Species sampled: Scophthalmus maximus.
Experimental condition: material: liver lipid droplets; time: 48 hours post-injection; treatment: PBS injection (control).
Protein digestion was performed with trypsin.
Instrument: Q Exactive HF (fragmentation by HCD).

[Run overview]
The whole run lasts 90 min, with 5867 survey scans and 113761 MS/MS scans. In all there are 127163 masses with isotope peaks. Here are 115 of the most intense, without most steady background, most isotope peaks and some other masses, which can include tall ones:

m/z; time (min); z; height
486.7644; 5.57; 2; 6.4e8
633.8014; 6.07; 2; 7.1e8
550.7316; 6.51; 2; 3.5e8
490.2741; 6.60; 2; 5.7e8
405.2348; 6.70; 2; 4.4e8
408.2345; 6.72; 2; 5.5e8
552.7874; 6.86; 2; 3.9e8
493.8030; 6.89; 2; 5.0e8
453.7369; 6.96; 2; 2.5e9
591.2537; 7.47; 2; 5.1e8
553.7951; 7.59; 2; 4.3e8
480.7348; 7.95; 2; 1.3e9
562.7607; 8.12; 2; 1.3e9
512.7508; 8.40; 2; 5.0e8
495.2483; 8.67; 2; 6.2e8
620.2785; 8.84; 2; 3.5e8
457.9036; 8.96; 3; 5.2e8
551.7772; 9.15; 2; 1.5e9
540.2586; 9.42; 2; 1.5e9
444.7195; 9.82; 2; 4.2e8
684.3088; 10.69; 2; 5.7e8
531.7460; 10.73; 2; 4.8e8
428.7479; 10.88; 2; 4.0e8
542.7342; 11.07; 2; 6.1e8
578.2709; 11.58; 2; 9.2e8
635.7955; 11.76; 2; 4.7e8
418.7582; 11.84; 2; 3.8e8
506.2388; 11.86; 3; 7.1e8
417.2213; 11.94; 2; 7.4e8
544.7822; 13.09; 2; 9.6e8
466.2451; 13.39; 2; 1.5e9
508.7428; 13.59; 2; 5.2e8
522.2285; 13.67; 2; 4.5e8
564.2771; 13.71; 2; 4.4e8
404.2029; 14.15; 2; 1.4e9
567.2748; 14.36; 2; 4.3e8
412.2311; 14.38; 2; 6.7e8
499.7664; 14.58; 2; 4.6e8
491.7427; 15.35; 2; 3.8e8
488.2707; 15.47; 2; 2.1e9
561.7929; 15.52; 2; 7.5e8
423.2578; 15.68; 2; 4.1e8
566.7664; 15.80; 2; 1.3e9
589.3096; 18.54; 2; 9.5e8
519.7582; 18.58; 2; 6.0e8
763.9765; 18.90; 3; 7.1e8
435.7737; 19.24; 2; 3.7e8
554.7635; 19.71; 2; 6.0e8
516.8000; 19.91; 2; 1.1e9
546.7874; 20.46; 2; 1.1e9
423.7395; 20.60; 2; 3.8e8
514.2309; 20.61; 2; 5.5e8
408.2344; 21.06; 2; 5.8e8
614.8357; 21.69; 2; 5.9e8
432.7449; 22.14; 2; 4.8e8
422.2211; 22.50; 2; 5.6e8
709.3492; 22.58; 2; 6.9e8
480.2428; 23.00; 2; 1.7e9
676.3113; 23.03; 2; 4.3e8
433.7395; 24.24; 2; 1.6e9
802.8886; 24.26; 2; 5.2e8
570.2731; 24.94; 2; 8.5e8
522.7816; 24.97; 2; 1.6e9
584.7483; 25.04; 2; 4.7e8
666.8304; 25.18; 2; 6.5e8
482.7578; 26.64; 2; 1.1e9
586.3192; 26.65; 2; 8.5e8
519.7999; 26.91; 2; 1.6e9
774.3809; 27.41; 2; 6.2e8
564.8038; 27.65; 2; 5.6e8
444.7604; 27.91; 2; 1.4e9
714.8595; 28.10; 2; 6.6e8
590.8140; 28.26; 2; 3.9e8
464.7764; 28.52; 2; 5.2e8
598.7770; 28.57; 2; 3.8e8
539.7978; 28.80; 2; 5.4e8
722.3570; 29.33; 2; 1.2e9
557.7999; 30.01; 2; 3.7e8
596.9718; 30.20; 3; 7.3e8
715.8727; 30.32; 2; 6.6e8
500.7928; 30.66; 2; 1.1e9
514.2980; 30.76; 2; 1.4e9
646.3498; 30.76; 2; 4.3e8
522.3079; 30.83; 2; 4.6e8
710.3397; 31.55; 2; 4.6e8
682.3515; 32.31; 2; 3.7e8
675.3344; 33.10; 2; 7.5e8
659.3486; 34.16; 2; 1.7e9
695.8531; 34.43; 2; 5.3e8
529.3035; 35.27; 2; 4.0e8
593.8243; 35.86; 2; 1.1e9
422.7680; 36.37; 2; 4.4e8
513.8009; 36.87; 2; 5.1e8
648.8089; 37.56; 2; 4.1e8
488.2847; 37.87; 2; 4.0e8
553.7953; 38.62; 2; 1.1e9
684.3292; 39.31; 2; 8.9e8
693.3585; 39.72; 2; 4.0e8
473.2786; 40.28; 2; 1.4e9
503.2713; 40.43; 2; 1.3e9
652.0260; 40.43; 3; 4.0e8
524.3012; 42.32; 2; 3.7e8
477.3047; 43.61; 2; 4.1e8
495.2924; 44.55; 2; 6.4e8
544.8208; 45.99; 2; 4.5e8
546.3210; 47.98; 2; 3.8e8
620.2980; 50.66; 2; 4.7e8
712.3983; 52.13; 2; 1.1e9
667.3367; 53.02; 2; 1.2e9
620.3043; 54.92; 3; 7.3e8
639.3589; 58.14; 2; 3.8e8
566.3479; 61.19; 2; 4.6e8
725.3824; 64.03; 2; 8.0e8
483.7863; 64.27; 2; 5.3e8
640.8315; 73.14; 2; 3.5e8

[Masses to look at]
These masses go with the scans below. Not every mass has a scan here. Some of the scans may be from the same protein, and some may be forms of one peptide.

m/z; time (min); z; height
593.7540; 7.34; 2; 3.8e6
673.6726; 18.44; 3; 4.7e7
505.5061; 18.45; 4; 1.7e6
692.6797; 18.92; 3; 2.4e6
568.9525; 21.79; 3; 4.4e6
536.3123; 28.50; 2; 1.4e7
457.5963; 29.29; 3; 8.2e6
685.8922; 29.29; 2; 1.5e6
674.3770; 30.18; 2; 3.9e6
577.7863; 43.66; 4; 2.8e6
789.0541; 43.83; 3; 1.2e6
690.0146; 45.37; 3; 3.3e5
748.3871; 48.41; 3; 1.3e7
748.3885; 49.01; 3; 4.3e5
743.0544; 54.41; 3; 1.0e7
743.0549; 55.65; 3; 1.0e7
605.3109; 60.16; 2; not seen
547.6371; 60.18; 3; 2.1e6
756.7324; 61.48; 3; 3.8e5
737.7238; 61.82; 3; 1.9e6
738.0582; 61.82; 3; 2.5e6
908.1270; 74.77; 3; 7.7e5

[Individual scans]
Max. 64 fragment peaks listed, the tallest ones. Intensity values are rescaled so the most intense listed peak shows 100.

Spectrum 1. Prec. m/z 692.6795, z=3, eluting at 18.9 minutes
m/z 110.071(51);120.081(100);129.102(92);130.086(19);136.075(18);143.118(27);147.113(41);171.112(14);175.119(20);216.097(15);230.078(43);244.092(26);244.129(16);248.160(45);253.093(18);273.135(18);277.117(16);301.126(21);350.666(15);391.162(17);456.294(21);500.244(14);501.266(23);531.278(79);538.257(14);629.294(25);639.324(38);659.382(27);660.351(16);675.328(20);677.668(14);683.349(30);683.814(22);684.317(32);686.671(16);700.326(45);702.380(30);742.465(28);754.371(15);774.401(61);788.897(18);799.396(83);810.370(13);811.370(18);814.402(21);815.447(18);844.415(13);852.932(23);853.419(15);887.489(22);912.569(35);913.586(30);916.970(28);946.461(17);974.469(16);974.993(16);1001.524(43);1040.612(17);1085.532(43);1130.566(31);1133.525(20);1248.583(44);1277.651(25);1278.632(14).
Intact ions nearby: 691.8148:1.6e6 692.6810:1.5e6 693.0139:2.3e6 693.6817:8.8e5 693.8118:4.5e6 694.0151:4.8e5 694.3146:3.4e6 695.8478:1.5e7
Fragment annotation: 120.081 (imm(F)) | 129.102 (y(1)-H2O) | 130.086 (y(1)-NH3) | 143.118 (internal-AV-CO) | 147.113 (y(1)) | 171.112 (internal-AV) | 216.097 (a(2)) | 244.092 (b(2)) | 244.129 (internal-DK) | 248.160 (y(2)) | 277.117 (internal-FE) | 350.666 (b(6) 2+) | 391.162 (internal-FEN) | 500.244 (b(4)) | 501.266 (y(9) 2+) | 531.278 (y(5)) | 538.257 (b(9) 2+) | 629.294 (b(5)) | 639.324 (y(11) 2+) | 659.382 (y(6)) | 686.671 (prec-H2O 3+) | 700.326 (b(6)) | 774.401 (y(7)) | 788.897 (y(14) 2+) | 799.396 (b(7)) | 844.415 (y(15)-NH3 2+) | 852.932 (y(15) 2+) | 887.489 (y(8)) | 916.970 (y(16) 2+) | 946.461 (b(8)) | 1001.524 (y(9)) | 1130.566 (y(10)) | 1277.651 (y(11))
Matches:
1. (+57.02)-ADKQEAVFENLDKPGETK 65%
2. AD(+57.02)KQEAVFENLDKPGETK 5%
3. something else 30%

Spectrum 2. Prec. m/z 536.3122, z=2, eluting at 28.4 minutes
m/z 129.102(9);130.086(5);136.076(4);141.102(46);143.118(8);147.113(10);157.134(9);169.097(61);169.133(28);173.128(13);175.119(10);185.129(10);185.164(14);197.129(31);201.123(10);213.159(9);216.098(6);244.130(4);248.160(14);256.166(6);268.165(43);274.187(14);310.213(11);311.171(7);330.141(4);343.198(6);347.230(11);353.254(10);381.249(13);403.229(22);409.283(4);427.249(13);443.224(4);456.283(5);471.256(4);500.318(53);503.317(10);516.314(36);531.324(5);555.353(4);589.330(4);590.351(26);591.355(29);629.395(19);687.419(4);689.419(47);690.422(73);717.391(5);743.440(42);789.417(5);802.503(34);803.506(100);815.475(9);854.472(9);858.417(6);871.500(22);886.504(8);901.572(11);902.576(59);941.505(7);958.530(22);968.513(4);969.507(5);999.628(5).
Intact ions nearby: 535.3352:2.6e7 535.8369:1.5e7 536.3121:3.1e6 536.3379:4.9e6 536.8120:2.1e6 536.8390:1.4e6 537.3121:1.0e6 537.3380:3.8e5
Fragment annotation: 173.128 (a(2)) | 175.119 (y(1)) | 201.123 (b(2)) | 274.187 (y(2)) | 311.171 (b(3)-H2O) | 330.141 (internal-SQN) | 403.229 (y(3)) | 427.249 (y(7)-H2O 2+) | 443.224 (b(4)) | 471.256 (y(8)-NH3 2+) | 516.314 (y(4)) | 629.395 (y(5)) | 743.440 (y(6)) | 854.472 (y(7)-NH3) | 871.500 (y(7)) | 941.505 (y(8)-NH3) | 958.530 (y(8))
Matches:
1. LSQNLIEVR 99%

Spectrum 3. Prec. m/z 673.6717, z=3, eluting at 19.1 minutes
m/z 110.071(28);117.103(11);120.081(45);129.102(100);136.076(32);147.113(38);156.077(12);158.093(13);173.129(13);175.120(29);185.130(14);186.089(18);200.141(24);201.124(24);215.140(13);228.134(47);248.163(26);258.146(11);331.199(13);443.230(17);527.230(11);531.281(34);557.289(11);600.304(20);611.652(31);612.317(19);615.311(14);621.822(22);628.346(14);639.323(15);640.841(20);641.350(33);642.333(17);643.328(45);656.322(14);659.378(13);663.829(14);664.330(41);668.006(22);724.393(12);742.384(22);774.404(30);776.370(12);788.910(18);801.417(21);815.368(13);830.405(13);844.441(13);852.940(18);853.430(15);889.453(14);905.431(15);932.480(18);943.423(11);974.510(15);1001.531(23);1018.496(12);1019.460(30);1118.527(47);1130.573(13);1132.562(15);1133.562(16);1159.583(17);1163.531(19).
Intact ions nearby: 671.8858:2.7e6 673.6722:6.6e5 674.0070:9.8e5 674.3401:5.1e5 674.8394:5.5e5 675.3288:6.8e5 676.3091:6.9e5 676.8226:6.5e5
Fragment annotation: 120.081 (imm(F)) | 129.102 (y(1)-H2O) | 147.113 (y(1)) | 248.163 (y(2)) | 443.230 (b(4)) | 531.281 (y(5)) | 557.289 (y(10)-NH3 2+) | 639.323 (y(11) 2+) | 659.378 (y(6)) | 668.006 (prec-NH3 3+) | 724.393 (y(13) 2+) | 742.384 (b(7)) | 774.404 (y(7)) | 788.910 (y(14) 2+) | 852.940 (y(15) 2+) | 889.453 (b(8)) | 974.510 (y(17) 2+) | 1001.531 (y(9)) | 1018.496 (b(9)) | 1130.573 (y(10))
Matches:
1. ADKQEAVFENLDKPGETK 99%

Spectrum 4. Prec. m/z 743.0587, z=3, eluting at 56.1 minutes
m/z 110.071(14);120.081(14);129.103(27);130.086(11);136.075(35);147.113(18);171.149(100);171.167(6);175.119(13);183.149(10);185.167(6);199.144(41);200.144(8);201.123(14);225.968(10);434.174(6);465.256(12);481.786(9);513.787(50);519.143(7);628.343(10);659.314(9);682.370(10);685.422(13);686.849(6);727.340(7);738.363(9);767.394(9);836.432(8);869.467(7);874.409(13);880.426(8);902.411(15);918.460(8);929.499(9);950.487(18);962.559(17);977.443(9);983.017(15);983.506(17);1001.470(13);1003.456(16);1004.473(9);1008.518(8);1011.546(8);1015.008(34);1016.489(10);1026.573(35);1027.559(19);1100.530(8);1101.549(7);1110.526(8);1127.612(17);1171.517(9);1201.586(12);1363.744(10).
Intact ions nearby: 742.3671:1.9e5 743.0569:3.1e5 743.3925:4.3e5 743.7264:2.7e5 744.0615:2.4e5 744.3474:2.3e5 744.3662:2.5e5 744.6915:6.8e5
Fragment annotation: 110.071 (imm(H)) | 129.103 (y(1)-H2O) | 130.086 (y(1)-NH3) | 136.075 (imm(Y)) | 147.113 (y(1)) | 171.149 (a(2)) | 199.144 (b(2)) | 201.123 (internal-VT) | 465.256 (y(9) 2+) | 481.786 (y(10)-CH4SO 2+) | 513.787 (y(10) 2+) | 682.370 (y(13) 2+) | 685.422 (y(7)) | 929.499 (y(9)) | 950.487 (y(17) 2+) | 962.559 (y(10)-CH4SO) | 1001.470 (b(8)) | 1015.008 (y(18) 2+) | 1026.573 (y(10)) | 1100.530 (b(9)) | 1127.612 (y(11)) | 1201.586 (b(10)) | 1363.744 (y(13))
Matches:
1. VVEYEMLHVTPPM(+15.99)GPSLAIK 90%

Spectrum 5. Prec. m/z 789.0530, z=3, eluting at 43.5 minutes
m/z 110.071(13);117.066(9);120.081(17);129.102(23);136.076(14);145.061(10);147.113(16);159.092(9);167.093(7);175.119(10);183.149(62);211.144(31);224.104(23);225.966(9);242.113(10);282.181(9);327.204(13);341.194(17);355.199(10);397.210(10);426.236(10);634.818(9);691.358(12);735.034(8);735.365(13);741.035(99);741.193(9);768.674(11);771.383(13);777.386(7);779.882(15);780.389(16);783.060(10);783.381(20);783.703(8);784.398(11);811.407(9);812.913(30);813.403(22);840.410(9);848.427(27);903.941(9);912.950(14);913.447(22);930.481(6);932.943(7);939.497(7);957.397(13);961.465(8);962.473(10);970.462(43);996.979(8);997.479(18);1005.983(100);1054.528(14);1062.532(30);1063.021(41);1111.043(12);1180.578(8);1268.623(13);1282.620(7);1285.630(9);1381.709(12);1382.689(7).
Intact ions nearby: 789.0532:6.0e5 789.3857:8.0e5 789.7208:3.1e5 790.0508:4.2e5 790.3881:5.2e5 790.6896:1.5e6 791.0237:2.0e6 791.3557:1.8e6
Fragment annotation: 110.071 (imm(H)) | 117.066 (a(2)) | 129.102 (y(1)-H2O) | 145.061 (b(2)) | 147.113 (y(1)) | 159.092 (imm(W)) | 183.149 (internal-PL-CO) | 211.144 (internal-PL) | 224.104 (b(3)-H2O) | 242.113 (b(3)) | 282.181 (internal-PLA) | 327.204 (a(4)) | 341.194 (y(2)) | 355.199 (b(4)) | 397.210 (internal-PLAD) | 426.236 (b(5)) | 634.818 (y(10) 2+) | 691.358 (y(11) 2+) | 741.035 (y(19) 3+) | 783.381 (prec-NH3 3+) | 784.398 (y(12) 2+) | 811.407 (y(6)) | 812.913 (y(13) 2+) | 848.427 (y(14) 2+) | 903.941 (y(15)-H2O 2+) | 912.950 (y(15) 2+) | 913.447 (y(15) 2+ iso1) | 939.497 (y(7)) | 961.465 (y(16)-H2O 2+) | 970.462 (y(16) 2+) | 996.979 (y(17)-H2O 2+) | 997.479 (y(17)-H2O 2+ iso1) | 1005.983 (y(17) 2+) | 1054.528 (y(8)) | 1062.532 (y(18) 2+) | 1111.043 (y(19) 2+) | 1268.623 (y(10)) | 1381.709 (y(11))
Matches:
1. GSPLADEAGWLDVDKDNLQH(+57.02)K 90%

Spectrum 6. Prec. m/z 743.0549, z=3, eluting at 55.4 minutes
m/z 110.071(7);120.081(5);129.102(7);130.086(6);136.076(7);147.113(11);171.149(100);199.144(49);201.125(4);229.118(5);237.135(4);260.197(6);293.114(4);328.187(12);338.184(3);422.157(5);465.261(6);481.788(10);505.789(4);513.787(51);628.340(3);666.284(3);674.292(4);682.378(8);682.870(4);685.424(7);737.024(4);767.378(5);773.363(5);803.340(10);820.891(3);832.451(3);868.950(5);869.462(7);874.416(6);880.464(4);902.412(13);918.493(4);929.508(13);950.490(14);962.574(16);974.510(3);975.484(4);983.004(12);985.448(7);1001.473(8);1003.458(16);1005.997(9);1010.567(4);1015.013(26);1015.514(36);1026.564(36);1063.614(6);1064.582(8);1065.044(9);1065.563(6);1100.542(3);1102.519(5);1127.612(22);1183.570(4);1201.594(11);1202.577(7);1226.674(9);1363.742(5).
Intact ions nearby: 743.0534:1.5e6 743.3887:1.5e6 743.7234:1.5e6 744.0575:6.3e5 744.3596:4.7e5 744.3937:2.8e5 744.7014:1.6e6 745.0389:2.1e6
Same precursor as scan 4. The peaks in common include that scan's y(9) 2+, y(10), y(10) 2+, y(11), y(13), y(13) 2+, y(17) 2+ and y(18) 2+.
Fragment annotation: 110.071 (imm(H)) | 129.102 (y(1)-H2O) | 130.086 (y(1)-NH3) | 136.076 (imm(Y)) | 147.113 (y(1)) | 171.149 (a(2)) | 199.144 (b(2)) | 201.125 (internal-VT) | 229.118 (internal-VE) | 237.135 (internal-HV) | 260.197 (y(2)) | 293.114 (internal-EY) | 328.187 (b(3)) | 338.184 (internal-HVT) | 422.157 (internal-EYE) | 465.261 (y(9) 2+) | 481.788 (y(10)-CH4SO 2+) | 513.787 (y(10) 2+) | 682.378 (y(13) 2+) | 685.424 (y(7)) | 832.451 (y(8)) | 868.950 (y(16) 2+) | 918.493 (y(17)-CH4SO 2+) | 929.508 (y(9)) | 950.490 (y(17) 2+) | 975.484 (b(18)-H2O 2+) | 1001.473 (b(8)) | 1005.997 (y(18)-H2O 2+) | 1015.013 (y(18) 2+) | 1015.514 (y(18) 2+ iso1) | 1026.564 (y(10)) | 1063.614 (y(11)-CH4SO) | 1100.542 (b(9)) | 1127.612 (y(11)) | 1183.570 (b(10)-H2O) | 1201.594 (b(10)) | 1226.674 (y(12)) | 1363.742 (y(13))
Matches:
1. VVEYEMLHVTPPM(+15.99)GPSLAIK 99%

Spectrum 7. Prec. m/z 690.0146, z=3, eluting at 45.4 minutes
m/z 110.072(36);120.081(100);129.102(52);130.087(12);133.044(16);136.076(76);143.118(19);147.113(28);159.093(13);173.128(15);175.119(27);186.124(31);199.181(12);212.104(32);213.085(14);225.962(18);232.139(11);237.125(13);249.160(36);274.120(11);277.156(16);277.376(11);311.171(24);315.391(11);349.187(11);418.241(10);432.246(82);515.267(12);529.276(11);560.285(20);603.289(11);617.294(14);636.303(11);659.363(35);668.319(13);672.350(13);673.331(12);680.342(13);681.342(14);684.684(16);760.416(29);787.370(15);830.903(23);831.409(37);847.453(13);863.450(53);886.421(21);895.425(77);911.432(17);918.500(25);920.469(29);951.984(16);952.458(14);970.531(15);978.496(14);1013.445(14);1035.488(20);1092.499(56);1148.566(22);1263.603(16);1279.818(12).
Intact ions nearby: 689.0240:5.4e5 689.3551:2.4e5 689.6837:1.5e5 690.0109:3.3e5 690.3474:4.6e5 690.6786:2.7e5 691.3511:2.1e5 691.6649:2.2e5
Fragment annotation: 120.081 (imm(F)) | 129.102 (y(1)-H2O) | 130.087 (y(1)-NH3) | 133.044 (imm(C(cam))) | 136.076 (imm(Y)) | 147.113 (y(1)) | 159.093 (y(3)-H2O 2+) | 186.124 (b(1)) | 212.104 (internal-PN) | 311.171 (internal-PNV) | 349.187 (b(2)) | 418.241 (a(3)) | 432.246 (y(4)) | 560.285 (b(4)) | 603.289 (y(11) 2+) | 659.363 (b(5)) | 760.416 (y(7)) | 863.450 (b(7)) | 920.469 (y(8)) | 952.458 (b(17)-H2O 2+) | 1035.488 (y(9)) | 1092.499 (y(10)) | 1148.566 (b(10))
Matches:
1. (+57.02)-KYPNVFGIGDC(+57.02)TNLPTSK 75%
2. K(+57.02)YPNVFGIGDC(+57.02)TNLPTSK 10%
3. something else 15%

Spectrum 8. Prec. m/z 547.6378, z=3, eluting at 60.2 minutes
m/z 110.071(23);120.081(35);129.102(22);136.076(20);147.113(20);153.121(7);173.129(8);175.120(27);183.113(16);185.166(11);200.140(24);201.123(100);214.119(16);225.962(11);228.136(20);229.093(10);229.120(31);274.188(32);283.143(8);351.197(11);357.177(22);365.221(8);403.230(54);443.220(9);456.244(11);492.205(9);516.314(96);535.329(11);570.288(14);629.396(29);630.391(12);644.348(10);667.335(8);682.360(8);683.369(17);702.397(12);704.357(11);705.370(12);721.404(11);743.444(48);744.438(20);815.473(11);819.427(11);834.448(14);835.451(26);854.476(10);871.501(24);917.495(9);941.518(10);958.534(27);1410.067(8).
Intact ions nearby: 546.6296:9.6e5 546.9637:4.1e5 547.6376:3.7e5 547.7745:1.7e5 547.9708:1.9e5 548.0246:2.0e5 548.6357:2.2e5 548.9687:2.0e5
Relative to scan 2, this peptide measures about 569.28 Da heavier. Recurring here: that scan's y(1), y(2), y(3), y(4), y(5), y(6), y(7) and y(8).
Fragment annotation: 175.120 (y(1)) | 200.140 (internal-QV-CO) | 201.123 (a(2)) | 214.119 (internal-VN) | 228.136 (internal-QV) | 229.120 (b(2)) | 274.188 (y(2)) | 357.177 (b(3)) | 403.230 (y(3)) | 456.244 (b(4)) | 516.314 (y(4)) | 570.288 (b(5)) | 629.396 (y(5)) | 683.369 (b(6)) | 743.444 (y(6)) | 854.476 (y(7)-NH3) | 871.501 (y(7)) | 958.534 (y(8))
Matches:
1. DLQVNLSQNLIEVR 99%

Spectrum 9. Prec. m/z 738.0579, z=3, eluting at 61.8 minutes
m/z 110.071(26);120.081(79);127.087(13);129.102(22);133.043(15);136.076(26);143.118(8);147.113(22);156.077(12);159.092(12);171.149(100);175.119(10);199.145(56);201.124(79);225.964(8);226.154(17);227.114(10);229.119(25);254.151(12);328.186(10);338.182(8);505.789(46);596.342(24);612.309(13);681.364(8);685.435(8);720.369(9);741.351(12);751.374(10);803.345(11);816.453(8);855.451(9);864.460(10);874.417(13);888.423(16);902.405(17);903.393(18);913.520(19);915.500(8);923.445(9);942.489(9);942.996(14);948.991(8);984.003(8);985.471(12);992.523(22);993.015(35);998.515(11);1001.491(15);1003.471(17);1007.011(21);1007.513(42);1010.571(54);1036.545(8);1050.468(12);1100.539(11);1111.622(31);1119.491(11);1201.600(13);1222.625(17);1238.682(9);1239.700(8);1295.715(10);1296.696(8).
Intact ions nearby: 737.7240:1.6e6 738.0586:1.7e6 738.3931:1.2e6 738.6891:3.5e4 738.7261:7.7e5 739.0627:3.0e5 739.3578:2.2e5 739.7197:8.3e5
Fragment annotation: 110.071 (imm(H)) | 129.102 (y(1)-H2O) | 136.076 (imm(Y)) | 147.113 (y(1)) | 171.149 (a(2)) | 199.145 (b(2)) | 328.186 (b(3)) | 338.182 (internal-HVT) | 505.789 (y(10) 2+) | 685.435 (y(7)) | 816.453 (y(8)) | 913.520 (y(9)) | 942.489 (y(17) 2+) | 942.996 (y(17) 2+ iso1) | 998.515 (y(18)-NH3 2+) | 1001.491 (b(8)) | 1007.011 (y(18) 2+) | 1007.513 (y(18) 2+ iso1) | 1010.571 (y(10)) | 1100.539 (b(9)) | 1111.622 (y(11)) | 1201.600 (b(10))
Matches:
1. VVEYEMLHVTPPMGPSLAIK at M+1 90%

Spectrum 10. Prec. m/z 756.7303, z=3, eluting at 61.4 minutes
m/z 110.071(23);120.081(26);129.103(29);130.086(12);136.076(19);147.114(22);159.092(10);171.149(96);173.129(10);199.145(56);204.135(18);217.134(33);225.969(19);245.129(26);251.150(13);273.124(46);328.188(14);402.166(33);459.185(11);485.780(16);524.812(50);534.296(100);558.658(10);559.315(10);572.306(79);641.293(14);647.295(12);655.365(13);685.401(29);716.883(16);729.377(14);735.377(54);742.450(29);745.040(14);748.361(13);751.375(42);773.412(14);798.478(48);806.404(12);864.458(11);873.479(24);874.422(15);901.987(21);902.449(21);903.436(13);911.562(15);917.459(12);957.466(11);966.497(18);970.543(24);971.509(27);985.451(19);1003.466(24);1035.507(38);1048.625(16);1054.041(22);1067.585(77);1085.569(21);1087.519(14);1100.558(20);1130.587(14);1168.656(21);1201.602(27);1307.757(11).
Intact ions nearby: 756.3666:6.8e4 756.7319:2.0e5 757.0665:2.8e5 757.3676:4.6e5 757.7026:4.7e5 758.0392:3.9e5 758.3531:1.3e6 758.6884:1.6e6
Fragment annotation: none made
Matches: unidentified

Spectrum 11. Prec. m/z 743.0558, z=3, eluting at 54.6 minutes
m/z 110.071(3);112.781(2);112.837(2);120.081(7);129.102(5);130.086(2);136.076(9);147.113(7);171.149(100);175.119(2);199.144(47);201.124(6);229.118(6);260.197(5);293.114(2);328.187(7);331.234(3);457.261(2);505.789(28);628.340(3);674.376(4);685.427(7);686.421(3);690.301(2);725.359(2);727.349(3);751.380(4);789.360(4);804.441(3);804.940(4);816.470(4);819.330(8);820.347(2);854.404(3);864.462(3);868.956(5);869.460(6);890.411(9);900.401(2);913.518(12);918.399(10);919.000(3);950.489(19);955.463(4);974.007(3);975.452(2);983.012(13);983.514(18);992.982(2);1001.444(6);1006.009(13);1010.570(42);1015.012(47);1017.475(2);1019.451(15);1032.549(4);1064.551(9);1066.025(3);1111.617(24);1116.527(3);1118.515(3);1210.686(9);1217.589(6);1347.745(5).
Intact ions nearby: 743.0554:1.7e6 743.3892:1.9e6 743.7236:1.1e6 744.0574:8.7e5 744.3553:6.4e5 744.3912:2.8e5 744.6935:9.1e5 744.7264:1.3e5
Same precursor as scan 6. A modification may sit on another residue here, which would move the fragments between the two sites. The peaks in common include scan 6's b(2), b(3), y(1), y(2), y(7), y(16) 2+, y(17) 2+ and y(18) 2+.
Fragment annotation: 110.071 (imm(H)) | 129.102 (y(1)-H2O) | 130.086 (y(1)-NH3) | 136.076 (imm(Y)) | 147.113 (y(1)) | 171.149 (a(2)) | 199.144 (b(2)) | 201.124 (internal-VT) | 229.118 (internal-VE) | 260.197 (y(2)) | 293.114 (internal-EY) | 328.187 (b(3)) | 331.234 (y(3)) | 457.261 (y(9) 2+) | 505.789 (y(10) 2+) | 674.376 (y(13) 2+) | 685.427 (y(7)) | 804.441 (y(15) 2+) | 804.940 (y(15) 2+ iso1) | 816.470 (y(8)) | 868.956 (y(16) 2+) | 869.460 (y(16) 2+ iso1) | 913.518 (y(9)) | 950.489 (y(17) 2+) | 983.012 (y(18)-CH4SO 2+) | 983.514 (y(18)-CH4SO 2+ iso1) | 1006.009 (y(18)-H2O 2+) | 1010.570 (y(10)) | 1015.012 (y(18) 2+) | 1017.475 (b(8)) | 1032.549 (y(19)-CH4SO 2+) | 1064.551 (y(19) 2+) | 1111.617 (y(11)) | 1210.686 (y(12)) | 1217.589 (b(10)) | 1347.745 (y(13))
Matches:
1. VVEYEM(+15.99)LHVTPPMGPSLAIK 99%

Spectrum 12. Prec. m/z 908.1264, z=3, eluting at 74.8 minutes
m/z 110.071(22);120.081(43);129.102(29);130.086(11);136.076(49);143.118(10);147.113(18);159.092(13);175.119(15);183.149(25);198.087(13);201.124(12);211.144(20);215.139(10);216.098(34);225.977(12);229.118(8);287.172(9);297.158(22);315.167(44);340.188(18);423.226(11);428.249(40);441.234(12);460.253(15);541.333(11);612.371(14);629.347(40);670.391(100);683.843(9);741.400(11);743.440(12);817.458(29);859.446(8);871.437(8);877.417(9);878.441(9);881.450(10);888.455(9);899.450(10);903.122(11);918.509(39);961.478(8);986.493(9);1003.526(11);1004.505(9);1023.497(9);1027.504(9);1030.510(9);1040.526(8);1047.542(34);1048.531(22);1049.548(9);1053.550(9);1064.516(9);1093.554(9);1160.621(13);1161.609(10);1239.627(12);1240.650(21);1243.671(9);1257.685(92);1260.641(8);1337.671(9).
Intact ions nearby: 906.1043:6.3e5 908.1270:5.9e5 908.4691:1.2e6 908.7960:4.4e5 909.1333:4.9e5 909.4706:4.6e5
Fragment annotation: 120.081 (imm(F)) | 129.102 (y(1)-H2O) | 130.086 (y(1)-NH3) | 136.076 (imm(Y)) | 147.113 (y(1)) | 183.149 (internal-PL-CO) | 198.087 (b(2)-H2O) | 201.124 (y(2)-NH3) | 211.144 (internal-PL) | 216.098 (b(2)) | 287.172 (y(5) 2+) | 297.158 (b(3)-H2O) | 315.167 (b(3)) | 340.188 (internal-PLE) | 428.249 (b(4)) | 441.234 (internal-PLET) | 460.253 (y(4)) | 541.333 (b(5)) | 612.371 (b(6)) | 629.347 (y(11) 2+) | 670.391 (y(6)) | 741.400 (b(7)) | 817.458 (y(7)) | 918.509 (y(8)) | 986.493 (b(9)-NH3) | 1003.526 (b(9)) | 1030.510 (y(9)-NH3) | 1047.542 (y(9)) | 1160.621 (y(10)) | 1240.650 (y(11)-NH3) | 1257.685 (y(11))
Matches:
1. NTVILAEFDYNGQPLETFPINQAK 99%

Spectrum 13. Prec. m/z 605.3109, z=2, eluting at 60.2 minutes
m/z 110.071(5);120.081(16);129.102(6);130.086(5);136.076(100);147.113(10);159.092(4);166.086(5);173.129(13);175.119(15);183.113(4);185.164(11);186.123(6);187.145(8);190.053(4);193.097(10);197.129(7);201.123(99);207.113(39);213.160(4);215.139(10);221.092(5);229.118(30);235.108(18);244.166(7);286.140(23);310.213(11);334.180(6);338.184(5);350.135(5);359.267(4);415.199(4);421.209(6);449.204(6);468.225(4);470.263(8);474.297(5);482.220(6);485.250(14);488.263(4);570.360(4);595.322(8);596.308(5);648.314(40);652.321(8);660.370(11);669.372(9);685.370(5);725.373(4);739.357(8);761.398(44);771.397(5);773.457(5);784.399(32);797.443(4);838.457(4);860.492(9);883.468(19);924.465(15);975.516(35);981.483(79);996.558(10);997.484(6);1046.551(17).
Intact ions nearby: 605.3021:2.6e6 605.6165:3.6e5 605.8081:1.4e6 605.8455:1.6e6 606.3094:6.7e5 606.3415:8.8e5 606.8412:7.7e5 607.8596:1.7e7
Fragment annotation: 129.102 (y(1)-H2O) | 130.086 (y(1)-NH3) | 136.076 (imm(Y)) | 147.113 (y(1)) | 159.092 (imm(W)) | 207.113 (a(2)) | 235.108 (b(2)) | 350.135 (b(3)) | 359.267 (y(3)) | 415.199 (internal-LWD) | 474.297 (y(4)) | 488.263 (y(8) 2+) | 596.308 (prec-H2O 2+) | 660.370 (y(5)) | 773.457 (y(6)) | 860.492 (y(7)) | 975.516 (y(8)) | 1046.551 (y(9))
Matches:
1. YADSLWDIVK 99%
Further peaks fit a co-eluting peptide: DLGYLYFYR, charge 2, m/z 605.30; its peaks: 175.119 (y(1)) | 229.118 (b(2)) | 286.140 (b(3)) | 338.184 (y(2)) | 449.204 (b(4)) | 485.250 (y(3)) | 648.314 (y(4)) | 761.398 (y(5)) | 924.465 (y(6)) | 981.483 (y(7))

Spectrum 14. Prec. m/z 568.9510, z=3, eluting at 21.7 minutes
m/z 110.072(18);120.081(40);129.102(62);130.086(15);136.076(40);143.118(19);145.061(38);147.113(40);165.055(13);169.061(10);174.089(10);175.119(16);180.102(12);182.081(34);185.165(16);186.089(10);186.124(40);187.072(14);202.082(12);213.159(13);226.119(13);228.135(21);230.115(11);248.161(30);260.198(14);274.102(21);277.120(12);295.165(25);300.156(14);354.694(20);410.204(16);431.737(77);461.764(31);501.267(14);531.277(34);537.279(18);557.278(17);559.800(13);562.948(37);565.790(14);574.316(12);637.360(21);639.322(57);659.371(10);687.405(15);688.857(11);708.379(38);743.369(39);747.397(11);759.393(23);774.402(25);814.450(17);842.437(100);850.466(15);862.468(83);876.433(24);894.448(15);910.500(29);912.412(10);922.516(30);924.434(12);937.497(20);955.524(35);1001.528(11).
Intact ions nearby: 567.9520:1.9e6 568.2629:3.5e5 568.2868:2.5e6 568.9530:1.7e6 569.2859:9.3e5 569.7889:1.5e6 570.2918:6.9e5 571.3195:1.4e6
Against scan 3, this peptide measures about 314.16 Da lighter. Recurring here: scan 3's y(1), y(2), y(5), y(6), y(7), y(9) and y(11) 2+.
Fragment annotation: 120.081 (imm(F)) | 129.102 (y(1)-H2O) | 130.086 (y(1)-NH3) | 147.113 (y(1)) | 180.102 (y(3)-H2O 2+) | 230.115 (a(2)) | 248.161 (y(2)) | 300.156 (internal-EAV) | 410.204 (b(4)-H2O) | 501.267 (y(9) 2+) | 531.277 (y(5)) | 562.948 (prec-H2O 3+) | 565.790 (y(10) 2+) | 639.322 (y(11) 2+) | 659.371 (y(6)) | 688.857 (y(12) 2+) | 774.402 (y(7)) | 1001.528 (y(9))
Matches:
1. QEAVFENLDKPGETK 99%
Further peaks fit a co-eluting peptide: NSSYLEAINK, charge 2, m/z 569.79; its peaks: 202.082 (b(2)) | 574.316 (y(5)) | 687.405 (y(6)) | 850.466 (y(7)) | 937.497 (y(8))

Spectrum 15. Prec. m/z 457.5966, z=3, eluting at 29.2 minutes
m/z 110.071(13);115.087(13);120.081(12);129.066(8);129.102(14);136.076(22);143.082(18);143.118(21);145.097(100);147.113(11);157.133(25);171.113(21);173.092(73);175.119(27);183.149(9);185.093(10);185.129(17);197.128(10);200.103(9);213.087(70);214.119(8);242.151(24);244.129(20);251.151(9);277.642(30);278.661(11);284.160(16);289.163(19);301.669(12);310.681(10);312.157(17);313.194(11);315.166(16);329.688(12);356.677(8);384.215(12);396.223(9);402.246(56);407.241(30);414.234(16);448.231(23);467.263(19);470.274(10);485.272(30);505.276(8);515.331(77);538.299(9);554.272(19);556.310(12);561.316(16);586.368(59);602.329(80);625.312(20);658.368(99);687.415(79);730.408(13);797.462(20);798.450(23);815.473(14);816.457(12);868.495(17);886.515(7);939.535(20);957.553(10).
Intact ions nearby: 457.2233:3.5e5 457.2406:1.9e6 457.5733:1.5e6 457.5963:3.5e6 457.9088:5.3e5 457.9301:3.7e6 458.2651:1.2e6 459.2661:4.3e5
Fragment annotation: 115.087 (internal-AA-CO) | 143.082 (internal-AA) | 143.118 (internal-AV-CO) | 145.097 (a(2)) | 157.133 (internal-AI-CO) | 171.113 (internal-AV) | 173.092 (b(2)) | 175.119 (y(1)) | 185.129 (internal-AI) | 200.103 (internal-AQ) | 214.119 (internal-AAA) | 242.151 (internal-AAV) | 244.129 (b(3)) | 289.163 (y(2)) | 315.166 (b(4)) | 396.223 (b(5)-H2O) | 402.246 (y(3)) | 414.234 (b(5)) | 467.263 (b(6)-H2O) | 470.274 (y(9)-H2O 2+) | 485.272 (b(6)) | 515.331 (y(4)) | 538.299 (b(7)-H2O) | 556.310 (b(7)) | 586.368 (y(5)) | 687.415 (y(6)) | 797.462 (y(7)-H2O) | 798.450 (y(7)-NH3) | 815.473 (y(7)) | 868.495 (y(8)-H2O) | 886.515 (y(8)) | 939.535 (y(9)-H2O) | 957.553 (y(9))
Matches:
1. TAAAVAAQTAILNR 99%
Further peaks fit a co-eluting peptide: HLGVM(+15.99)ASPIWSR, charge 3, m/z 457.24; its peaks: 251.151 (b(2)) | 407.241 (b(4)) | 448.231 (y(3)) | 554.272 (b(5)) | 561.316 (y(4)) | 625.312 (b(6)) | 658.368 (y(5))

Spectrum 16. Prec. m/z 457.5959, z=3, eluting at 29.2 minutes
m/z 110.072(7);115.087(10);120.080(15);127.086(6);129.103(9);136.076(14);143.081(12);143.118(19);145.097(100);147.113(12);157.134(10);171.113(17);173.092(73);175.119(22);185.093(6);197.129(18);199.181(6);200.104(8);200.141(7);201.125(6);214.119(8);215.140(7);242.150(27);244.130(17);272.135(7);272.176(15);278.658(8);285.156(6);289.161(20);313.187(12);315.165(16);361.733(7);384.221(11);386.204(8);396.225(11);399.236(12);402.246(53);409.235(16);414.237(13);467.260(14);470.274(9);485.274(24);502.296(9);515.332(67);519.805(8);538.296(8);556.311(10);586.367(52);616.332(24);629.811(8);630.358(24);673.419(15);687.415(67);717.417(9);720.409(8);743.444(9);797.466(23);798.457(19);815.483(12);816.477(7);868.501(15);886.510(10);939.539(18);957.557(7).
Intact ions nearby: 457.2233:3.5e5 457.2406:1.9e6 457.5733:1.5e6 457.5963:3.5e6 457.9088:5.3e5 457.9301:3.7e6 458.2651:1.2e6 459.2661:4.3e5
Same precursor as scan 15 and at about the same time. Recurring here: that scan's y(2), y(3), y(4), y(5), y(6), y(7), y(8) and y(9).
Fragment annotation: 115.087 (internal-AA-CO) | 143.081 (internal-AA) | 143.118 (internal-AV-CO) | 145.097 (a(2)) | 171.113 (internal-AV) | 173.092 (b(2)) | 175.119 (y(1)) | 200.104 (internal-AQ) | 214.119 (internal-AAA) | 242.150 (internal-AAV) | 244.130 (b(3)) | 272.135 (y(2)-NH3) | 289.161 (y(2)) | 313.187 (internal-AAAV) | 315.165 (b(4)) | 396.225 (b(5)-H2O) | 399.236 (y(7)-H2O 2+) | 402.246 (y(3)) | 414.237 (b(5)) | 467.260 (b(6)-H2O) | 470.274 (y(9)-H2O 2+) | 485.274 (b(6)) | 515.332 (y(4)) | 519.805 (y(10)-H2O 2+) | 538.296 (b(7)-H2O) | 556.311 (b(7)) | 586.367 (y(5)) | 687.415 (y(6)) | 797.466 (y(7)-H2O) | 798.457 (y(7)-NH3) | 815.483 (y(7)) | 868.501 (y(8)-H2O) | 886.510 (y(8)) | 939.539 (y(9)-H2O) | 957.557 (y(9))
Matches:
1. TAAAVAAQTAILNR 99%

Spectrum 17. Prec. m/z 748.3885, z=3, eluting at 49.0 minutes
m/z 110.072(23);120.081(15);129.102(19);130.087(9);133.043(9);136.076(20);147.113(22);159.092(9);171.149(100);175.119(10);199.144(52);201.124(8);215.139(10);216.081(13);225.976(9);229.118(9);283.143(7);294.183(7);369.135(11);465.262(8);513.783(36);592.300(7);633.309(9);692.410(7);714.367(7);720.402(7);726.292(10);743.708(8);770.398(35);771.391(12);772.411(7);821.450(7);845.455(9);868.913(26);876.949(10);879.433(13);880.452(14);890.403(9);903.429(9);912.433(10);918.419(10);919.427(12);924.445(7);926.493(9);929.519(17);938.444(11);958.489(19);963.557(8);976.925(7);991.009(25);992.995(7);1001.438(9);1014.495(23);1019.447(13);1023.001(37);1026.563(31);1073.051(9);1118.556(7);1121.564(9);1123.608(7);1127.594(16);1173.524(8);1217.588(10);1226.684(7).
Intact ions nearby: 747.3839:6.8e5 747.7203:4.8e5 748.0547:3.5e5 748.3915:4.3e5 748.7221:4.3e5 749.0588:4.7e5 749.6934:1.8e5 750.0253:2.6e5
Against scan 4, the neutral mass is about 15.99 Da heavier. The peaks in common include that scan's b(2), y(1), y(9), y(9) 2+, y(10), y(10) 2+ and y(11). Shifted by that mass, divided by the ion's charge: scan 4's b(10) to 1217.588, y(17) 2+ to 958.489, y(18) 2+ to 1023.001.
Fragment annotation: 110.072 (imm(H)) | 129.102 (y(1)-H2O) | 130.087 (y(1)-NH3) | 136.076 (imm(Y)) | 147.113 (y(1)) | 171.149 (a(2)) | 199.144 (b(2)) | 201.124 (internal-VT) | 229.118 (internal-VE) | 465.262 (y(9) 2+) | 513.783 (y(10) 2+) | 876.949 (y(16) 2+) | 926.493 (y(17)-CH4SO 2+) | 929.519 (y(9)) | 958.489 (y(17) 2+) | 991.009 (y(18)-CH4SO 2+) | 1014.495 (y(18)-NH3 2+) | 1023.001 (y(18) 2+) | 1026.563 (y(10)) | 1127.594 (y(11)) | 1217.588 (b(10)) | 1226.684 (y(12))
Matches:
1. VVEYEM(+15.99)LHVTPPM(+15.99)GPSLAIK 90%

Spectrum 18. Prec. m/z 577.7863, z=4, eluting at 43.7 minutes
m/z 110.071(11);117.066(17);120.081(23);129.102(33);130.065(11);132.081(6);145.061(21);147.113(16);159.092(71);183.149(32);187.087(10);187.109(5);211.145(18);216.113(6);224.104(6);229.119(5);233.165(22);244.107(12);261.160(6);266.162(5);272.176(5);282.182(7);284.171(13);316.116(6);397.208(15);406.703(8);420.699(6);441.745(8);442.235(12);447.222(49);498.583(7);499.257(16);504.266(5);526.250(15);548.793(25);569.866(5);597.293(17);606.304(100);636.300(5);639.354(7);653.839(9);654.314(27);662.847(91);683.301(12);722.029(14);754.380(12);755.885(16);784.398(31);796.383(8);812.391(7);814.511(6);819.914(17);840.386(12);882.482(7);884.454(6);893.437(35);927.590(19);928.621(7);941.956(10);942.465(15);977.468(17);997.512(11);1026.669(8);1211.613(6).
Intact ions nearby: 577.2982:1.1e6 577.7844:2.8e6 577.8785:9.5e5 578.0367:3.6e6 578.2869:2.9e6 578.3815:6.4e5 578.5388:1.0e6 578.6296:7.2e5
Compared with scan 5, this peptide measures about 57.02 Da lighter. Shared peaks include that scan's b(2) and y(1). Shifted by that mass: that scan's y(2) to 284.171, y(6) to 754.380, y(7) to 882.482, y(8) to 997.512, y(10) to 1211.613.
Fragment annotation: 110.071 (imm(H)) | 117.066 (a(2)) | 129.102 (y(1)-H2O) | 145.061 (b(2)) | 147.113 (y(1)) | 159.092 (imm(W)) | 183.149 (internal-PL-CO) | 211.145 (internal-PL) | 216.113 (internal-GW-CO) | 224.104 (b(3)-H2O) | 229.119 (internal-LD) | 244.107 (internal-GW) | 266.162 (y(2)-H2O) | 282.182 (internal-PLA) | 284.171 (y(2)) | 316.116 (internal-ADE) | 397.208 (internal-PLAD) | 441.745 (y(7) 2+) | 442.235 (y(11) 3+) | 499.257 (y(8) 2+) | 504.266 (y(12) 3+) | 526.250 (internal-PLADE) | 548.793 (y(9) 2+) | 597.293 (y(10)-H2O 2+) | 606.304 (y(10) 2+) | 639.354 (y(5)) | 653.839 (y(11)-H2O 2+) | 662.847 (y(11) 2+) | 722.029 (y(19) 3+) | 754.380 (y(6)) | 755.885 (y(12) 2+) | 784.398 (y(13) 2+) | 819.914 (y(14) 2+) | 882.482 (y(7)) | 941.956 (y(16) 2+) | 942.465 (y(16) 2+ iso1) | 977.468 (y(17) 2+) | 997.512 (y(8)) | 1211.613 (y(10))
Matches:
1. GSPLADEAGWLDVDKDNLQHK 99%

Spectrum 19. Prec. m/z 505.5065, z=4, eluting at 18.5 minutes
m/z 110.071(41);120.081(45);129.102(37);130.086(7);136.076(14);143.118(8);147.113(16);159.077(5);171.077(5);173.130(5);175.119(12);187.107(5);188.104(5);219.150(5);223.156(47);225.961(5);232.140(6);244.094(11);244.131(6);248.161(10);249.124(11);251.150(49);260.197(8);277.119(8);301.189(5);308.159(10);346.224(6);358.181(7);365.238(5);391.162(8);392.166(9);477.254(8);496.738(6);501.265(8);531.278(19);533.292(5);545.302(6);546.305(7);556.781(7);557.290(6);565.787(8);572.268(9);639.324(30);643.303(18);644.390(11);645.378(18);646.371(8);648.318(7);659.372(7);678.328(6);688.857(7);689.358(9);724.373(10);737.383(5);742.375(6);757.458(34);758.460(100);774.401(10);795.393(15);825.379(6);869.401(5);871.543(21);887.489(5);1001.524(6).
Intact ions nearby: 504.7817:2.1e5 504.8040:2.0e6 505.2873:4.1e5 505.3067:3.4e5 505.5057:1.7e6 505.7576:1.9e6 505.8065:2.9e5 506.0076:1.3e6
The same neutral mass as scan 3, in a different charge state. Recurring here: that scan's b(7), y(1), y(2), y(5), y(6), y(7), y(9) and y(11) 2+.
Fragment annotation: 120.081 (imm(F)) | 129.102 (y(1)-H2O) | 130.086 (y(1)-NH3) | 147.113 (y(1)) | 159.077 (a(2)) | 248.161 (y(2)) | 391.162 (internal-FEN) | 501.265 (y(9) 2+) | 531.278 (y(5)) | 556.781 (y(10)-H2O 2+) | 565.787 (y(10) 2+) | 572.268 (b(5)) | 639.324 (y(11) 2+) | 643.303 (b(6)) | 659.372 (y(6)) | 688.857 (y(12) 2+) | 689.358 (y(12) 2+ iso1) | 724.373 (y(13) 2+) | 742.375 (b(7)) | 774.401 (y(7)) | 887.489 (y(8)) | 1001.524 (y(9))
Matches:
1. ADKQEAVFENLDKPGETK 99%

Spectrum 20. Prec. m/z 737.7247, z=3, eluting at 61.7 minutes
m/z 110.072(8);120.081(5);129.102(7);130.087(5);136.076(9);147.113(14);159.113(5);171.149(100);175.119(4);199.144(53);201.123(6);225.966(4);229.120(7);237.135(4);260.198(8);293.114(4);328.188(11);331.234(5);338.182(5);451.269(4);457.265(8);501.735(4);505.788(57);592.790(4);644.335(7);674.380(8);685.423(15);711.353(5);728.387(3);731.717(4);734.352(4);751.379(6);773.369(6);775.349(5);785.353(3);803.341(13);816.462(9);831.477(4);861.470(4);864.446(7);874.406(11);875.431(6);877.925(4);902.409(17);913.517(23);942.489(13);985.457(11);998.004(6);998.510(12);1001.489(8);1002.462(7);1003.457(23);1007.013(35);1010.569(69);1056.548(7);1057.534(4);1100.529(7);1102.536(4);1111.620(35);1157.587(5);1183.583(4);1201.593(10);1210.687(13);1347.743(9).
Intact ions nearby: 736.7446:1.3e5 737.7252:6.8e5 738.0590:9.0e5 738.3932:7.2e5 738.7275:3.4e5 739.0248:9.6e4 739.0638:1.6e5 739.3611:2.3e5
Compared with scan 6, this peptide measures about 15.99 Da lighter. The peaks in common include that scan's b(2), b(3), b(10), y(1), y(2) and y(7). Shifted by that mass, divided by the ion's charge: that scan's y(8) to 816.462, y(9) to 913.517, y(9) 2+ to 457.265, y(10) to 1010.569, y(10) 2+ to 505.788.
Fragment annotation: 110.072 (imm(H)) | 129.102 (y(1)-H2O) | 130.087 (y(1)-NH3) | 136.076 (imm(Y)) | 147.113 (y(1)) | 171.149 (a(2)) | 199.144 (b(2)) | 201.123 (internal-VT) | 229.120 (internal-VE) | 237.135 (internal-HV) | 260.198 (y(2)) | 293.114 (internal-EY) | 328.188 (b(3)) | 331.234 (y(3)) | 338.182 (internal-HVT) | 451.269 (internal-LHVT) | 457.265 (y(9) 2+) | 505.788 (y(10) 2+) | 674.380 (y(13) 2+) | 685.423 (y(7)) | 731.717 (prec-H2O 3+) | 816.462 (y(8)) | 913.517 (y(9)) | 942.489 (y(17) 2+) | 998.004 (y(18)-H2O 2+) | 998.510 (y(18)-NH3 2+) | 1007.013 (y(18) 2+) | 1010.569 (y(10)) | 1056.548 (y(19) 2+) | 1111.620 (y(11)) | 1183.583 (b(10)-H2O) | 1201.593 (b(10)) | 1210.687 (y(12)) | 1347.743 (y(13))
Matches:
1. VVEYEMLHVTPPMGPSLAIK 99%

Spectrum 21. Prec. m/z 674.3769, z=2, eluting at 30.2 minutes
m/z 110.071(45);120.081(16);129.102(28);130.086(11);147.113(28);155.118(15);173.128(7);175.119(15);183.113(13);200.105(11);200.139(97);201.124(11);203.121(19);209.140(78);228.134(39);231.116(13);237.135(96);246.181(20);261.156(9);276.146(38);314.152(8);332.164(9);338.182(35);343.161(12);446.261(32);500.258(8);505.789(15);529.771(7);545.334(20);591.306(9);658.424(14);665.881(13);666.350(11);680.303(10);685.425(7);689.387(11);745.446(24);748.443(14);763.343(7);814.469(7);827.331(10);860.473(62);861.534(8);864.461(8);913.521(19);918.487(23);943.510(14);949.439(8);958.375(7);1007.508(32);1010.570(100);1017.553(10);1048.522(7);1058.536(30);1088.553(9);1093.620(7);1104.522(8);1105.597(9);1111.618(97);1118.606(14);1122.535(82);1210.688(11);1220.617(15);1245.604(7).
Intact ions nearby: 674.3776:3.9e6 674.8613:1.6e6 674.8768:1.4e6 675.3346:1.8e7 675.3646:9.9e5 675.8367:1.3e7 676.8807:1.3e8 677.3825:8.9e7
Compared with scan 20, the neutral mass is about 863.41 Da lighter. Shared peaks include that scan's y(1), y(7), y(9), y(10), y(10) 2+, y(11) and y(12). Moved by the same mass: scan 20's b(10) to 338.182 (b(3) here).
Fragment annotation: 110.071 (imm(H)) | 129.102 (y(1)-H2O) | 130.086 (y(1)-NH3) | 147.113 (y(1)) | 209.140 (a(2)) | 237.135 (b(2)) | 338.182 (b(3)) | 500.258 (b(10)-H2O 2+) | 505.789 (y(10) 2+) | 685.425 (y(7)) | 913.521 (y(9)) | 1010.570 (y(10)) | 1088.553 (b(11)) | 1111.618 (y(11)) | 1210.688 (y(12))
Matches:
1. HVTPPMGPSLAIK 99%

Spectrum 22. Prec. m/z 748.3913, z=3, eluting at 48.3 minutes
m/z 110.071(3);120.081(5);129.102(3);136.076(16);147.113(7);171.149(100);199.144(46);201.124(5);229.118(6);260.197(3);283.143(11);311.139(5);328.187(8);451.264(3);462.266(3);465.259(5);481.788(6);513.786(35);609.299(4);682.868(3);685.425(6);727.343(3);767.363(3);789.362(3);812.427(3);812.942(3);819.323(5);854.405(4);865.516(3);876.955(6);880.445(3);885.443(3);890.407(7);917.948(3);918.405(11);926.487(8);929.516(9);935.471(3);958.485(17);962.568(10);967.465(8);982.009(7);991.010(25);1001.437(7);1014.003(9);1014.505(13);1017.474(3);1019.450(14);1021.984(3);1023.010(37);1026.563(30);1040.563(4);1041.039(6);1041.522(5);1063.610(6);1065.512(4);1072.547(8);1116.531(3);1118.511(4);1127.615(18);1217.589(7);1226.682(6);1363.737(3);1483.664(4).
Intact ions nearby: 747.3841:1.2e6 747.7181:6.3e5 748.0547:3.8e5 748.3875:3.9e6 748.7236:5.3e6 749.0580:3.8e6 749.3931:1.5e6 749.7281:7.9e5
Same precursor as scan 17. Recurring here: that scan's y(9) 2+, y(10), y(10) 2+, y(11), y(12), y(16) 2+, y(17) 2+ and y(18) 2+.
Fragment annotation: 110.071 (imm(H)) | 129.102 (y(1)-H2O) | 136.076 (imm(Y)) | 147.113 (y(1)) | 171.149 (a(2)) | 199.144 (b(2)) | 201.124 (internal-VT) | 229.118 (internal-VE) | 260.197 (y(2)) | 328.187 (b(3)) | 451.264 (internal-LHVT) | 465.259 (y(9) 2+) | 481.788 (y(10)-CH4SO 2+) | 513.786 (y(10) 2+) | 609.299 (b(10) 2+) | 685.425 (y(7)) | 812.427 (y(15) 2+) | 865.516 (y(9)-CH4SO) | 876.955 (y(16) 2+) | 926.487 (y(17)-CH4SO 2+) | 929.516 (y(9)) | 958.485 (y(17) 2+) | 962.568 (y(10)-CH4SO) | 991.010 (y(18)-CH4SO 2+) | 1014.003 (y(18)-H2O 2+) | 1014.505 (y(18)-NH3 2+) | 1017.474 (b(8)) | 1023.010 (y(18) 2+) | 1026.563 (y(10)) | 1063.610 (y(11)-CH4SO) | 1072.547 (y(19) 2+) | 1116.531 (b(9)) | 1127.615 (y(11)) | 1217.589 (b(10)) | 1226.682 (y(12)) | 1363.737 (y(13))
Matches:
1. VVEYEM(+15.99)LHVTPPM(+15.99)GPSLAIK 90%

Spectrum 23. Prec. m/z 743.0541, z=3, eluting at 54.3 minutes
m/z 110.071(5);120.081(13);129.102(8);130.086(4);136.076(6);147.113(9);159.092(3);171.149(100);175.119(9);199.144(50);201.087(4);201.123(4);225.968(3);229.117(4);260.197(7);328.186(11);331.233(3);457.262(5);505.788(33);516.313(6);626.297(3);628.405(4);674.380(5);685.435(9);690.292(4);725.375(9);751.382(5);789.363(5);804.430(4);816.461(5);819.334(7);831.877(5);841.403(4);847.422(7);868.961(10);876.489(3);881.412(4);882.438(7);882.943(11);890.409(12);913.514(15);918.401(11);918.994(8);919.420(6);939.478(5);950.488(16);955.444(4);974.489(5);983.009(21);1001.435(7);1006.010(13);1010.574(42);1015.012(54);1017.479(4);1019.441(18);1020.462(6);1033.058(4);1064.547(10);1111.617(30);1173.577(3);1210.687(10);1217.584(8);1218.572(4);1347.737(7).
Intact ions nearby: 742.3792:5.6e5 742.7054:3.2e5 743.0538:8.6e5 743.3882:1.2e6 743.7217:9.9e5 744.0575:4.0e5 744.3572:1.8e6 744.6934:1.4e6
The same precursor as scan 6. A modification may sit on another residue here, which would move the fragments between the two sites. Recurring here: that scan's b(2), b(3), y(1), y(2), y(7), y(16) 2+, y(17) 2+ and y(18) 2+.
Fragment annotation: 110.071 (imm(H)) | 129.102 (y(1)-H2O) | 130.086 (y(1)-NH3) | 136.076 (imm(Y)) | 147.113 (y(1)) | 171.149 (a(2)) | 199.144 (b(2)) | 201.123 (internal-VT) | 229.117 (internal-VE) | 260.197 (y(2)) | 328.186 (b(3)) | 331.233 (y(3)) | 457.262 (y(9) 2+) | 505.788 (y(10) 2+) | 628.405 (y(6)) | 674.380 (y(13) 2+) | 685.435 (y(7)) | 804.430 (y(15) 2+) | 816.461 (y(8)) | 868.961 (y(16) 2+) | 913.514 (y(9)) | 950.488 (y(17) 2+) | 983.009 (y(18)-CH4SO 2+) | 1006.010 (y(18)-H2O 2+) | 1010.574 (y(10)) | 1015.012 (y(18) 2+) | 1017.479 (b(8)) | 1064.547 (y(19) 2+) | 1111.617 (y(11)) | 1210.687 (y(12)) | 1217.584 (b(10)) | 1347.737 (y(13))
Matches:
1. VVEYEM(+15.99)LHVTPPMGPSLAIK 99%

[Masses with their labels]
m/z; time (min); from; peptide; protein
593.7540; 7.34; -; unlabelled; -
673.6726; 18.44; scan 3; ADKQEAVFENLDKPGETK; sqor
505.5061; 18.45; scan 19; ADKQEAVFENLDKPGETK; sqor
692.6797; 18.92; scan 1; (+57.02)-ADKQEAVFENLDKPGETK (uncertain); sqor, if the peptide is right
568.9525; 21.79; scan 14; QEAVFENLDKPGETK; sqor
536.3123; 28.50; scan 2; LSQNLIEVR; sqor
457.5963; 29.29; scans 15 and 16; TAAAVAAQTAILNR; sqor
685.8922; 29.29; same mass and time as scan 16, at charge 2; TAAAVAAQTAILNR; sqor
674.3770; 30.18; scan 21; HVTPPMGPSLAIK; sqor
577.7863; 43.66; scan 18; GSPLADEAGWLDVDKDNLQHK; sqor
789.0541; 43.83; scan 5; GSPLADEAGWLDVDKDNLQH(+57.02)K; sqor
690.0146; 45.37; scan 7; (+57.02)-KYPNVFGIGDC(+57.02)TNLPTSK (site uncertain); sqor
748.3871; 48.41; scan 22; VVEYEM(+15.99)LHVTPPM(+15.99)GPSLAIK; sqor
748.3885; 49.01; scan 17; VVEYEM(+15.99)LHVTPPM(+15.99)GPSLAIK; sqor
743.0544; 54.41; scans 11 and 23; VVEYEM(+15.99)LHVTPPMGPSLAIK; sqor
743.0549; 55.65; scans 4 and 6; VVEYEMLHVTPPM(+15.99)GPSLAIK; sqor
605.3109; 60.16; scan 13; YADSLWDIVK; sqor
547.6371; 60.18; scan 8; DLQVNLSQNLIEVR; sqor
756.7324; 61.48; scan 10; unlabelled; -
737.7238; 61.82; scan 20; VVEYEMLHVTPPMGPSLAIK; sqor
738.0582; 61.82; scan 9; VVEYEMLHVTPPMGPSLAIK at M+1; sqor
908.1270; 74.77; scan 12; NTVILAEFDYNGQPLETFPINQAK; sqor

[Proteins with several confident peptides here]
- Scans 2, 3, 4, 5, 6, 7, 8, 9, 11, 12, 13, 14, 15, 16, 17, 18, 19, 20, 21, 22 and 23: 11 peptides of Sulfide:quinone oxidoreductase, mitochondrial (sqor, A0A8D3AGT1). These scans cover residues 240-249, 252-356 and 384-407 of its 448 residues. Scan 1 may belong here too.